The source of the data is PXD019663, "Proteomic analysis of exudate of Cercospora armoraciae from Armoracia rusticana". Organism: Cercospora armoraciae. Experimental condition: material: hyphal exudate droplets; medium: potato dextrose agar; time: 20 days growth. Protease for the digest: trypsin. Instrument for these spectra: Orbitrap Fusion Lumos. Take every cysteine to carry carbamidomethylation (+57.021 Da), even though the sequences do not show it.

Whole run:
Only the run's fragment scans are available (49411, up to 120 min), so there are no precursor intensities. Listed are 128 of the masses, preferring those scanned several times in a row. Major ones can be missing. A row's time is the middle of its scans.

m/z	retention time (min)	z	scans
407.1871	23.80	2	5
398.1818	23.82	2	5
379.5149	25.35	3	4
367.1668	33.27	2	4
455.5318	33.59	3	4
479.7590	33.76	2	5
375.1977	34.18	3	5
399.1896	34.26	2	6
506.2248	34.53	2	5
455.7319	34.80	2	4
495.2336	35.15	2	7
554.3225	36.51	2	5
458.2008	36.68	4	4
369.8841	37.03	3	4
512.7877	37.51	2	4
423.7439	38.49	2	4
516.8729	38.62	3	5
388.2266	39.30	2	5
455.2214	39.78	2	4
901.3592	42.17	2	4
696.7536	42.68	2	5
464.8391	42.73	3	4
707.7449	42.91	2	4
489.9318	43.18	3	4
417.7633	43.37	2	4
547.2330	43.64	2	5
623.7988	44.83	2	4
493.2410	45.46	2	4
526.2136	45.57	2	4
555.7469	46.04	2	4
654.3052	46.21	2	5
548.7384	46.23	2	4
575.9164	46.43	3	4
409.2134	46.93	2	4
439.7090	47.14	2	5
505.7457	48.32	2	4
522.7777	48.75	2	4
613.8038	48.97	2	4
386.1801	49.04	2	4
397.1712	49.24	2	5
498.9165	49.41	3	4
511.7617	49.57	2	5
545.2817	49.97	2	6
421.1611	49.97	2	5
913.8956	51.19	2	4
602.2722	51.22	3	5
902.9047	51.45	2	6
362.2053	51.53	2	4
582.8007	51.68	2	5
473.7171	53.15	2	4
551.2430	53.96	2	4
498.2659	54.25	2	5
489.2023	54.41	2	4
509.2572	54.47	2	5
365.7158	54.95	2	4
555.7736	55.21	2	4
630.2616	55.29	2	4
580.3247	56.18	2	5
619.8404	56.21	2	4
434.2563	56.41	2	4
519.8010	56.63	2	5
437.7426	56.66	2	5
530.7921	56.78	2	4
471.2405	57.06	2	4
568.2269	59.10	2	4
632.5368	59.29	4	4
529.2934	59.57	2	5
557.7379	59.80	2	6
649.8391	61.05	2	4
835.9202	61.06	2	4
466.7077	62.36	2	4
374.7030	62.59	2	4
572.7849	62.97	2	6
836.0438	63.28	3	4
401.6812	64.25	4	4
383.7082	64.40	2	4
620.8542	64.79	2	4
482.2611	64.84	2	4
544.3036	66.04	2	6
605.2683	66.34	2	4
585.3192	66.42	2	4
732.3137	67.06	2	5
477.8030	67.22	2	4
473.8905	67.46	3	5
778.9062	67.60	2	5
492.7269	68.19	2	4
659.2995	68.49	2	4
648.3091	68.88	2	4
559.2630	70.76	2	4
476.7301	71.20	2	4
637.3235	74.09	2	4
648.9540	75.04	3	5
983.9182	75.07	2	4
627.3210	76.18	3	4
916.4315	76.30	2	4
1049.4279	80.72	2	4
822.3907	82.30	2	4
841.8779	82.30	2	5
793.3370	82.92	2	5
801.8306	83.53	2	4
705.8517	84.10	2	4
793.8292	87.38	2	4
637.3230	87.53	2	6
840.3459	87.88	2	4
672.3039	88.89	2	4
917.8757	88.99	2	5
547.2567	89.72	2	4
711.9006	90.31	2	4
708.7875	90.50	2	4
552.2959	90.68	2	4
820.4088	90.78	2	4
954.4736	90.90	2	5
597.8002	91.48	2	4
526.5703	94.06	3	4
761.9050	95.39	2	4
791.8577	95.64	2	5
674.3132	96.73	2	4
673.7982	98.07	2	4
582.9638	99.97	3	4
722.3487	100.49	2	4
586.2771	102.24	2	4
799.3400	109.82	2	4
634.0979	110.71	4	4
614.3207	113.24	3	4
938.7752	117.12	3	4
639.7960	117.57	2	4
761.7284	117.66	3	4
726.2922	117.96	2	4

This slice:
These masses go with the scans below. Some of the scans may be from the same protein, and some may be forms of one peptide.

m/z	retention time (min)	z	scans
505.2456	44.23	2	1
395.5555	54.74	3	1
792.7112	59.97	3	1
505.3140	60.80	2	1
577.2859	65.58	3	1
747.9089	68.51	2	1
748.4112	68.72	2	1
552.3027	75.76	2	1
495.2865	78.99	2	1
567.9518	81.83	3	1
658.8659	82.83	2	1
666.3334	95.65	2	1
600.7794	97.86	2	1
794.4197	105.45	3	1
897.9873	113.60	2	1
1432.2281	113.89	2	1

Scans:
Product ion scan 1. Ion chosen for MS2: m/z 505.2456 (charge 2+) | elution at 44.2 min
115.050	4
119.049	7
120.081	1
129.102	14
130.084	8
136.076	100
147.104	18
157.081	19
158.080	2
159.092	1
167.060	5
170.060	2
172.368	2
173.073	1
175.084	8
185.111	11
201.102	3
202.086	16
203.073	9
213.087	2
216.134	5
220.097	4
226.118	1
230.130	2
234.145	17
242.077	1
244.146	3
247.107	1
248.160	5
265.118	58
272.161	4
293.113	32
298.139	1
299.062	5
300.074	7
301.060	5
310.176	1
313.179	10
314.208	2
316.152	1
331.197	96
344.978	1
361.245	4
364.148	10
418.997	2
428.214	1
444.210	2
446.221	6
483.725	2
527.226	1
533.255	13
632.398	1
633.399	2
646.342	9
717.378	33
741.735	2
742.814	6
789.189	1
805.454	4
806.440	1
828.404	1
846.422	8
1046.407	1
Ion assignments: 129.102 -> y1-H2O | 130.084 -> y1-NH3 | 136.076 -> imm Y | 213.087 -> int(DP) | 216.134 -> y2-H2O | 234.145 -> y2 | 265.118 -> a2 | 272.161 -> int(ALS) | 293.113 -> b2 | 298.139 -> int(LSD-H2O) | 316.152 -> int(LSD) | 331.197 -> y3 | 364.148 -> b3 | 428.214 -> y4-H2O | 446.221 -> y4 | 533.255 -> y5 | 646.342 -> y6 | 717.378 -> y7 | 828.404 -> y8-H2O | 846.422 -> y8
Proposed sequence: YEALSDPSK [99%]

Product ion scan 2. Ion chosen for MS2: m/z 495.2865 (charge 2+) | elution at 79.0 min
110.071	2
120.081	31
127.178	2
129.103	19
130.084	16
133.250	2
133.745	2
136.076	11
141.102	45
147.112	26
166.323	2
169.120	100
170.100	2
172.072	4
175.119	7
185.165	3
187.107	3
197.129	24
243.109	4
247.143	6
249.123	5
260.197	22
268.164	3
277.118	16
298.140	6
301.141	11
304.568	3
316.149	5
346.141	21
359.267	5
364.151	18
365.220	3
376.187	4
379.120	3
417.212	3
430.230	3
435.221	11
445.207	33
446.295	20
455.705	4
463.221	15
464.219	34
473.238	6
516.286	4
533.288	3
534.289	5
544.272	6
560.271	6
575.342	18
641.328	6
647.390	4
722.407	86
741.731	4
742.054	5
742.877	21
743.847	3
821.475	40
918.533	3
Ion assignments: 120.081 -> imm F | 129.103 -> y1-H2O | 141.102 -> a2 | 147.112 -> y1 | 260.197 -> y2 | 268.164 -> b3 | 298.140 -> int(ESV-H2O) | 316.149 -> int(ESV) | 346.141 -> int(FES-H2O) | 359.267 -> y3 | 364.151 -> int(FES) | 376.187 -> int(VFE) | 446.295 -> y4 | 463.221 -> int(VFES) | 473.238 -> int(PVFE) | 544.272 -> b5 | 560.271 -> int(PVFES) | 575.342 -> y5 | 722.407 -> y6 | 821.475 -> y7 | 918.533 -> y8
Proposed sequence: APVFESVIK [99%]

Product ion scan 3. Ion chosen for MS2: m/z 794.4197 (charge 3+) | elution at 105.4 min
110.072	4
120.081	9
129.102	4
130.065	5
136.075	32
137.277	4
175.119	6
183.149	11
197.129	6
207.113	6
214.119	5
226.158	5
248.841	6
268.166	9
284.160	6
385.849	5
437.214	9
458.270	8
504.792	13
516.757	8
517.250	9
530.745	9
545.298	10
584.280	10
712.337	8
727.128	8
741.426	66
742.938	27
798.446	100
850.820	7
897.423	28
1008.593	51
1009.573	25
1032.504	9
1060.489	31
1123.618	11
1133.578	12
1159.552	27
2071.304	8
Ion assignments: 110.072 -> imm H | 120.081 -> imm F | 136.075 -> imm Y | 175.119 -> y1 | 197.129 -> int(PV) | 214.119 -> int(VN) | 268.166 -> int(PLG) | 284.160 -> int(PVS) | 437.214 -> b4 | 458.270 -> y4 | 504.792 -> y10++ | 530.745 -> b9++ | 545.298 -> y5 | 584.280 -> b5 | 712.337 -> b6 | 741.426 -> y7 | 798.446 -> y8 | 897.423 -> b8 | 1008.593 -> y10 | 1060.489 -> b9 | 1159.552 -> b10
Proposed sequence: DAIHFQQGYVVNPLGPVSPVSR via the M+1 peak [95%]

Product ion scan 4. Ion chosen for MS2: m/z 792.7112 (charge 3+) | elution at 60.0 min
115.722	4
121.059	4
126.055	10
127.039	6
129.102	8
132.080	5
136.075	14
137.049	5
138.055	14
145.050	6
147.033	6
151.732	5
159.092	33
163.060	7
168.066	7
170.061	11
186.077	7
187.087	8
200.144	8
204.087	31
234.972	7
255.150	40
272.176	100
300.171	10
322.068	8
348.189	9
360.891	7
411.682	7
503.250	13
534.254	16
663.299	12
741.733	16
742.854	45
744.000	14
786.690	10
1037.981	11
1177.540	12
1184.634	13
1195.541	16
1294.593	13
Ion assignments: 129.102 -> y1-H2O | 159.092 -> imm W | 272.176 -> a2 | 300.171 -> b2 | 348.189 -> y3 | 534.254 -> y5 | 663.299 -> y6 | 1037.981 -> y19++ | 1177.540 -> y11-H2O | 1195.541 -> y11 | 1294.593 -> y12
Proposed sequence: WIEDQGHTLVTTSDKEGENSK via the M+2 peak [90%]

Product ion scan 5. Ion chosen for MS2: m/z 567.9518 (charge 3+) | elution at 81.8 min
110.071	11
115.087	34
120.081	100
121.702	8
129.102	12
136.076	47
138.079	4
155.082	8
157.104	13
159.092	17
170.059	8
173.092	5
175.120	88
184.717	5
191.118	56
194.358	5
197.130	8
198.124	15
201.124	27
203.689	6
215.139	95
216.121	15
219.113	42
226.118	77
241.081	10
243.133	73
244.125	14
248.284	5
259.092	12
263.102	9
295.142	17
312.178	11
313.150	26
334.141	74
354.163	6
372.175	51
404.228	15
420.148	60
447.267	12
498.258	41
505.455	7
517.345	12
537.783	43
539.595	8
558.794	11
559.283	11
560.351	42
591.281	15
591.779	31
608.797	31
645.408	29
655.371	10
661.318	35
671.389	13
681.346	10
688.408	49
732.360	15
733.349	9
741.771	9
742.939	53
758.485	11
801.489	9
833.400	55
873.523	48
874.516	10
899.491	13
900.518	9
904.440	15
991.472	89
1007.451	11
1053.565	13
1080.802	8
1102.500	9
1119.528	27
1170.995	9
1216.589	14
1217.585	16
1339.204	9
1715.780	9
Ion assignments: 110.071 -> imm H | 136.076 -> imm Y | 159.092 -> imm W | 175.120 -> y1 | 215.139 -> a2 | 243.133 -> b2 | 295.142 -> int(PQS-H2O) | 312.178 -> y2 | 313.150 -> int(PQS) | 354.163 -> b3-H2O | 372.175 -> b3 | 498.258 -> y3 | 608.797 -> y10++ | 661.318 -> y4 | 732.360 -> y5 | 833.400 -> y6 | 904.440 -> y7 | 991.472 -> y8 | 1102.500 -> y9-NH3 | 1119.528 -> y9 | 1216.589 -> y10 | 1217.585 -> y10 isotope
Proposed sequence: IEEIPQSATAYWHR via the M+1 peak [99%]

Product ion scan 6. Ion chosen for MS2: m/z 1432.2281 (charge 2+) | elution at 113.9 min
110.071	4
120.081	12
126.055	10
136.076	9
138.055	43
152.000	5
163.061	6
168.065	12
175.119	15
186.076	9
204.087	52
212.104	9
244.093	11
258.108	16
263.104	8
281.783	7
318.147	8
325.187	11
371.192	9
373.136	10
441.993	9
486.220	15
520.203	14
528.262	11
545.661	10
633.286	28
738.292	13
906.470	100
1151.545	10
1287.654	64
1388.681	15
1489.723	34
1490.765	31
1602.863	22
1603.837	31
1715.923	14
Ion assignments: 110.071 -> imm H | 120.081 -> imm F | 136.076 -> imm Y | 175.119 -> y1 | 244.093 -> int(DQ) | 258.108 -> int(QE) | 263.104 -> b2 | 318.147 -> int(PGY) | 371.192 -> int(QEL) | 373.136 -> int(DQE) | 486.220 -> int(DQEL) | 520.203 -> b4 | 633.286 -> b5 | 906.470 -> y8 | 1287.654 -> y11 | 1388.681 -> y12 | 1489.723 -> y13 | 1715.923 -> y15
Proposed sequence: FDQELVDAEVIITTPFHPGYLTAER via the M+2 peak [90%]

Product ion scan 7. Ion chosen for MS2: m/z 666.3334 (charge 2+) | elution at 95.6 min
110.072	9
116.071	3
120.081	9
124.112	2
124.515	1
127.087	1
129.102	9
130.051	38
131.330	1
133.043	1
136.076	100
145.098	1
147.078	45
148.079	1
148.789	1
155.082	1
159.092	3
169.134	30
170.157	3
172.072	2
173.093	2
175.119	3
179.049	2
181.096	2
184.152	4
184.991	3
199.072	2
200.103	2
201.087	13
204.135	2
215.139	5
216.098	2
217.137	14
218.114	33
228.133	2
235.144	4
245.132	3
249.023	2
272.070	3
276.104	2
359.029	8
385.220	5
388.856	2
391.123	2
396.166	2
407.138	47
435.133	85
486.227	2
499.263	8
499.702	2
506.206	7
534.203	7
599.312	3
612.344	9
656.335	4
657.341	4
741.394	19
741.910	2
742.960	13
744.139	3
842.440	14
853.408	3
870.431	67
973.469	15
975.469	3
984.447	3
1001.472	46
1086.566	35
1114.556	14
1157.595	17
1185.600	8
Ion assignments: 130.051 -> y1-NH3 | 147.078 -> y1 | 148.079 -> y1 isotope | 200.103 -> y2-H2O | 201.087 -> y2-NH3 | 218.114 -> y2 | 385.220 -> b3 | 499.263 -> b4 | 612.344 -> b5 | 741.394 -> b6 | 842.440 -> a7 | 853.408 -> b7-NH3 | 870.431 -> b7 | 984.447 -> b8-NH3 | 1001.472 -> b8 | 1086.566 -> a9 | 1114.556 -> b9 | 1157.595 -> a10 | 1185.600 -> b10
Proposed sequence: RVENLEEMLAQ [99%]

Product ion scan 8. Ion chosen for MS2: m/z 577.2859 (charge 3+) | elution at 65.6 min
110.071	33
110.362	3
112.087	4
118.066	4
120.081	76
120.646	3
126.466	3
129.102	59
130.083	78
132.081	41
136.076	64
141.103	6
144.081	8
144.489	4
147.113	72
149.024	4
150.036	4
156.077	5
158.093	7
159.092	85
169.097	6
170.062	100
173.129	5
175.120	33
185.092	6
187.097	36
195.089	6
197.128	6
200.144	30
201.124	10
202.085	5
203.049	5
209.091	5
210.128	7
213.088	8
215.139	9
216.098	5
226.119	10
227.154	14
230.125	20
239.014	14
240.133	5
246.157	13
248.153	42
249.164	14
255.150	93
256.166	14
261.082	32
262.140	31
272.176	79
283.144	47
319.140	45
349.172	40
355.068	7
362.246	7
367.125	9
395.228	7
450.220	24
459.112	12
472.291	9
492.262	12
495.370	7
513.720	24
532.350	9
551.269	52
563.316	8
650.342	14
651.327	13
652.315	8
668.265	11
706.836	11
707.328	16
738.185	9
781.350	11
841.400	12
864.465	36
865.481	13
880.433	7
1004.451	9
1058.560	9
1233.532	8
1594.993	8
Ion assignments: 110.071 -> imm H | 129.102 -> y1-H2O | 147.113 -> y1 | 159.092 -> imm W | 262.140 -> y2 | 272.176 -> a2 | 349.172 -> y3 | 450.220 -> y4 | 492.262 -> y9-H2O++ | 551.269 -> y5 | 650.342 -> y6 | 651.327 -> y12++ | 706.836 -> y13-H2O++ | 707.328 -> y13-NH3++ | 864.465 -> y8 | 1058.560 -> y10
Proposed sequence: WIEDQGHTLVTTSDK [99%]

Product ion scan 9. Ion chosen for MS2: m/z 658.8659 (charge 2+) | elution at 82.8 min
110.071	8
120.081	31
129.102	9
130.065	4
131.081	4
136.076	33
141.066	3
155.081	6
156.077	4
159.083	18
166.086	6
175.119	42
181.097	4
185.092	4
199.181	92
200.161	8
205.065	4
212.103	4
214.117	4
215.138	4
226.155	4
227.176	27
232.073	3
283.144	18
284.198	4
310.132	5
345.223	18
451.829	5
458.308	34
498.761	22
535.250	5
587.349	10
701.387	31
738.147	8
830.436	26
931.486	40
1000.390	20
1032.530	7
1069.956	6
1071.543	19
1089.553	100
Ion assignments: 175.119 -> y1 | 199.181 -> a2 | 227.176 -> b2 | 284.198 -> b3 | 345.223 -> y3 | 458.308 -> y4 | 587.349 -> y5 | 701.387 -> y6 | 830.436 -> y7 | 931.486 -> y8 | 1032.530 -> y9 | 1071.543 -> y10-H2O | 1089.553 -> y10
Proposed sequence: LLGTTENELGLR via the M+1 peak [99%]

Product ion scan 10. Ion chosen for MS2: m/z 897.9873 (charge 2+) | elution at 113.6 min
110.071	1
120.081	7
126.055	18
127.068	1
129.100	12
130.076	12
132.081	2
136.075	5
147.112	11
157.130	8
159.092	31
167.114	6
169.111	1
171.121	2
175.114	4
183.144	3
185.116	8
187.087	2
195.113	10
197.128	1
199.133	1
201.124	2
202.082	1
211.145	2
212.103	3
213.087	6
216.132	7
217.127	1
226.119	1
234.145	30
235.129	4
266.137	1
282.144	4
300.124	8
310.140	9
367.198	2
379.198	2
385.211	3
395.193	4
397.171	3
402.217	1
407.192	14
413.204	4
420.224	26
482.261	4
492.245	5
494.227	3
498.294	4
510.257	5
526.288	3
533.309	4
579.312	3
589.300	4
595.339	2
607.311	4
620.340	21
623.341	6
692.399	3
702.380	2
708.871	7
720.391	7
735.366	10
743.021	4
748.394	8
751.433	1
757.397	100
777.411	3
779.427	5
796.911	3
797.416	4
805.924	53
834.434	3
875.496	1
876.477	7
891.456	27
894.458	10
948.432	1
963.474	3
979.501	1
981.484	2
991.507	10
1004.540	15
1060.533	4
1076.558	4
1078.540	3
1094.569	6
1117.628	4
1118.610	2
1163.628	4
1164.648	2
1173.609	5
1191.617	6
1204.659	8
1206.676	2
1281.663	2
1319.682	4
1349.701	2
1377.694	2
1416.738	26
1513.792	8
Ion assignments: 147.112 -> y1 | 159.092 -> imm W | 195.113 -> int(PP) | 201.124 -> int(SL) | 211.145 -> int(LP) | 213.087 -> int(PD) | 216.132 -> y2-H2O | 234.145 -> y2 | 310.140 -> int(PPD) | 397.171 -> int(PPDS) | 402.217 -> y3-H2O | 407.192 -> int(PPPD) | 413.204 -> int(PDSL) | 420.224 -> y3 | 494.227 -> int(PPPDS) | 510.257 -> int(PPDSL) | 526.288 -> int(PDSLL) | 533.309 -> y4 | 607.311 -> int(PPPDSL) | 620.340 -> y5 | 623.341 -> int(PPDSLL) | 708.871 -> y13++ | 735.366 -> y6 | 748.394 -> y14-H2O++ | 757.397 -> y14++ | 796.911 -> y15-H2O++ | 797.416 -> y15-NH3++ | 805.924 -> y15++ | 834.434 -> y7 | 891.456 -> y8 | 1004.540 -> y9 | 1117.628 -> y10 | 1204.659 -> y11 | 1319.682 -> y12 | 1416.738 -> y13 | 1513.792 -> y14
Proposed sequence: ALPPPDSLLGVDSLWSK [99%]

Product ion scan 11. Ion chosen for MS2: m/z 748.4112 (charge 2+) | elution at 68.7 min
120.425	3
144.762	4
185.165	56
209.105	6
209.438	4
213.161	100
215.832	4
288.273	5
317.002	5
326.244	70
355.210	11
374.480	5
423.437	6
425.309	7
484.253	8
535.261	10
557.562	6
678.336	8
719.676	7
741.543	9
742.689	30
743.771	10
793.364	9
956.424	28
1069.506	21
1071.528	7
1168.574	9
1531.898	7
Ion assignments: 185.165 -> a2 | 209.105 -> int(HA) | 213.161 -> b2 | 326.244 -> b3 | 355.210 -> y3 | 425.309 -> b4 | 484.253 -> y4 | 535.261 -> y9++ | 678.336 -> y6 | 793.364 -> y7 | 956.424 -> y8 | 1069.506 -> y9 | 1168.574 -> y10
Proposed sequence: VLLVLYDGHEHAK via the M+2 peak [99%]

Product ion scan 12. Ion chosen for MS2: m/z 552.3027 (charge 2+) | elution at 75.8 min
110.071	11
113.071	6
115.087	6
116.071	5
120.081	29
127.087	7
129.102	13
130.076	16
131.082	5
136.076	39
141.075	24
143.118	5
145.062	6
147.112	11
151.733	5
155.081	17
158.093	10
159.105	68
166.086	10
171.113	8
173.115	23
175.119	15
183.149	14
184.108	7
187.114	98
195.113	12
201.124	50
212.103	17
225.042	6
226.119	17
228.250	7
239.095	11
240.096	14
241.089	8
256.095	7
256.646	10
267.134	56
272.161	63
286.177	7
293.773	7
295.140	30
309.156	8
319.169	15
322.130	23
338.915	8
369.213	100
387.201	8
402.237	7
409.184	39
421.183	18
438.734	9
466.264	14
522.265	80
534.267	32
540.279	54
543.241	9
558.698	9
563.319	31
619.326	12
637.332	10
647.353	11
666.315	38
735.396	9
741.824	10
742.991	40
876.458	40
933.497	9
Ion assignments: 184.108 -> a2 | 212.103 -> b2 | 272.161 -> y3 | 369.213 -> y4 | 409.184 -> b4-H2O | 466.264 -> y5 | 522.265 -> b5-H2O | 540.279 -> b5 | 563.319 -> y6 | 619.326 -> b6-H2O | 637.332 -> b6
Proposed sequence: NPQSIPPPPGV via the M+1 peak [90%]

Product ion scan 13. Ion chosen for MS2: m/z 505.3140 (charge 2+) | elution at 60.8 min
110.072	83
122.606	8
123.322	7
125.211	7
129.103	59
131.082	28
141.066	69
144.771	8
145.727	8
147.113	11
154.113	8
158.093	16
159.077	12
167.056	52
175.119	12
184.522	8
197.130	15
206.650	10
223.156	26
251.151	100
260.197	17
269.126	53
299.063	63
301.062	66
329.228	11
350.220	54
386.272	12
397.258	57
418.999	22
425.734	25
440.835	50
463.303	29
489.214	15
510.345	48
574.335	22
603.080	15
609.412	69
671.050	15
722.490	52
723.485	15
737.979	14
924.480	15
Ion assignments: 110.072 -> imm H | 129.103 -> y1-H2O | 131.082 -> a2 | 141.066 -> b2-H2O | 147.113 -> y1 | 159.077 -> b2 | 260.197 -> y2 | 269.126 -> b3-H2O | 350.220 -> int(VLH) | 397.258 -> y3 | 463.303 -> int(IVLH) | 510.345 -> y4 | 609.412 -> y5 | 722.490 -> y6
Proposed sequence: GTQIVLHLK via the M+1 peak [99%]

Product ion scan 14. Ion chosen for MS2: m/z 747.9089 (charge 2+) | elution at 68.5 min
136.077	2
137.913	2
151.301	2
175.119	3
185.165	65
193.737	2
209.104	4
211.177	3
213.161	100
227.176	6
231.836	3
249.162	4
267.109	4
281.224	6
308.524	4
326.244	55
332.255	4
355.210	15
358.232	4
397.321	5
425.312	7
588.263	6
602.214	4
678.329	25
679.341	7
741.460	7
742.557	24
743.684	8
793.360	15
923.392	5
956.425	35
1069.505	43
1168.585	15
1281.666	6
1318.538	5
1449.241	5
Ion assignments: 136.077 -> imm Y | 185.165 -> a2 | 209.104 -> int(HA) | 213.161 -> b2 | 227.176 -> int(LL) | 267.109 -> int(HE) | 326.244 -> b3 | 355.210 -> y3 | 397.321 -> a4 | 425.312 -> b4 | 678.329 -> y6 | 793.360 -> y7 | 956.425 -> y8 | 1069.505 -> y9 | 1168.585 -> y10 | 1281.666 -> y11
Proposed sequence: VLLVLYDGHEHAK via the M+1 peak [99%]

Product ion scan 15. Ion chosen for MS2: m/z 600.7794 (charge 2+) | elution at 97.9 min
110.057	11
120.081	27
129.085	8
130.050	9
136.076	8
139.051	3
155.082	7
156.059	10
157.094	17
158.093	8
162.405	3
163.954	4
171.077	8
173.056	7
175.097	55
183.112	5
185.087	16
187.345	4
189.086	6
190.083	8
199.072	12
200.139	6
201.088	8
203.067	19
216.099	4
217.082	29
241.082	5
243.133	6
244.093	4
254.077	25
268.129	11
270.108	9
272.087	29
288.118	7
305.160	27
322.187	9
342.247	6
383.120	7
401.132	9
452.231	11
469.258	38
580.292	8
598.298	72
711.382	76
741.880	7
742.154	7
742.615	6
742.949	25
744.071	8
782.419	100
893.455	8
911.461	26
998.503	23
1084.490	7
Ion assignments: 120.081 -> imm F | 158.093 -> y1-NH3 | 189.086 -> int(SE-CO) | 199.072 -> int(SE-H2O) | 201.088 -> int(EA) | 203.067 -> b2 | 217.082 -> int(SE) | 243.133 -> int(IE) | 270.108 -> int(SEA-H2O) | 272.087 -> b3-H2O | 288.118 -> int(SEA) | 305.160 -> y2-NH3 | 322.187 -> y2 | 401.132 -> b4-H2O | 452.231 -> y3-NH3 | 469.258 -> y3 | 580.292 -> y4-H2O | 598.298 -> y4 | 711.382 -> y5 | 782.419 -> y6 | 893.455 -> y7-H2O | 911.461 -> y7 | 998.503 -> y8
Proposed sequence: DSSEAIEFFR [99%]

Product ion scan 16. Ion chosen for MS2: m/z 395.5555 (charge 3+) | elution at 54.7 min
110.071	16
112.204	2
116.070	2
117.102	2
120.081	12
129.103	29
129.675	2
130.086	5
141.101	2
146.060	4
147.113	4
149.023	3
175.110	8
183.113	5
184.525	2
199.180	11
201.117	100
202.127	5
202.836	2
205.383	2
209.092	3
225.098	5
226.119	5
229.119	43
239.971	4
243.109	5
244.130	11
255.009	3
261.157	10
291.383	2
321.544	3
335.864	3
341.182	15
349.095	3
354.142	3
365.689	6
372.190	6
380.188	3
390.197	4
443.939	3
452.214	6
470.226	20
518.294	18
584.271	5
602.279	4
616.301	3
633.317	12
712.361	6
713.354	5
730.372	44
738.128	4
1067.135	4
Ion assignments: 129.103 -> y1-H2O | 130.086 -> y1-NH3 | 147.113 -> y1 | 229.119 -> b2 | 244.130 -> y2-NH3 | 261.157 -> y2 | 341.182 -> int(PDK) | 365.689 -> y6++ | 372.190 -> y3-H2O | 390.197 -> y3 | 470.226 -> int(PDKE) | 518.294 -> y4 | 584.271 -> int(PDKEN) | 616.301 -> y5-NH3 | 633.317 -> y5 | 712.361 -> y6-H2O | 713.354 -> y6-NH3 | 730.372 -> y6
Proposed sequence: IDIIPDKENK [99%]

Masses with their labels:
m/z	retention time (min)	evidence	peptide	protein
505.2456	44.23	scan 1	YEALSDPSK	Histidine kinase/HSP90-like ATPase domain-containing protein (A0A9P3CIM4)
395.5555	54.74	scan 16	IDIIPDKENK	Histidine kinase/HSP90-like ATPase domain-containing protein (A0A9P3CIM4)
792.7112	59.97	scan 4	WIEDQGHTLVTTSDKEGENSK via the M+2 peak	Formate dehydrogenase (A0A9P3FB95)
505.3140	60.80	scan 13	GTQIVLHLK via the M+1 peak	Histidine kinase/HSP90-like ATPase domain-containing protein (A0A9P3CIM4)
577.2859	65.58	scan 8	WIEDQGHTLVTTSDK	Formate dehydrogenase (A0A9P3FB95)
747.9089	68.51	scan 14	VLLVLYDGHEHAK via the M+1 peak	Formate dehydrogenase (A0A9P3FB95)
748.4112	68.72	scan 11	VLLVLYDGHEHAK via the M+2 peak	Formate dehydrogenase (A0A9P3FB95)
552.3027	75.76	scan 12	NPQSIPPPPGV via the M+1 peak	FAD-binding PCMH-type domain-containing protein (A0ABZ0NDZ1)
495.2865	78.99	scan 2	APVFESVIK	alcohol dehydrogenase (A0A9P3CHW5)
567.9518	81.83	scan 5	IEEIPQSATAYWHR via the M+1 peak	FAD-binding PCMH-type domain-containing protein (A0ABZ0NDZ1)
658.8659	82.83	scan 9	LLGTTENELGLR via the M+1 peak	Formate dehydrogenase (A0A9P3FB95)
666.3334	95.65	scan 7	RVENLEEMLAQ	Formate dehydrogenase (A0A9P3FB95)
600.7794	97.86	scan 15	DSSEAIEFFR	alcohol dehydrogenase (A0A9P3CHW5)
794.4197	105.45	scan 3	DAIHFQQGYVVNPLGPVSPVSR via the M+1 peak	FAD-binding PCMH-type domain-containing protein (A0ABZ0NDZ1)
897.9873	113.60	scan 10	ALPPPDSLLGVDSLWSK	YjgF-like protein (A0A9P3FIL8)
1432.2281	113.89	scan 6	FDQELVDAEVIITTPFHPGYLTAER via the M+2 peak	Formate dehydrogenase (A0A9P3FB95)

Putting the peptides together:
- Scans 1, 13 and 16: 3 peptides of Histidine kinase/HSP90-like ATPase domain-containing protein (CKM354_000383000, A0A9P3CIM4, Cercospora kikuchii). These scans cover residues 47-55, 64-73 and 170-178 of its 700 residues.
- Scans 2 and 15: 2 peptides of alcohol dehydrogenase (CKM354_000498800, A0A9P3CHW5, Cercospora kikuchii). These scans cover residues 284-292 and 306-315 of its 353 residues.
- Scans 3, 5 and 12: 3 peptides of FAD-binding PCMH-type domain-containing protein (RHO25_002356, A0ABZ0NDZ1, Cercospora beticola). These scans cover residues 416-451 and 511-521 of its 521 residues.
- Scans 4, 6, 7, 8, 9, 11 and 14: 6 peptides of Formate dehydrogenase (CKM354_000072900, A0A9P3FB95, Cercospora kikuchii). These scans cover residues 55-67, 72-83, 85-130 and 263-273 of its 417 residues.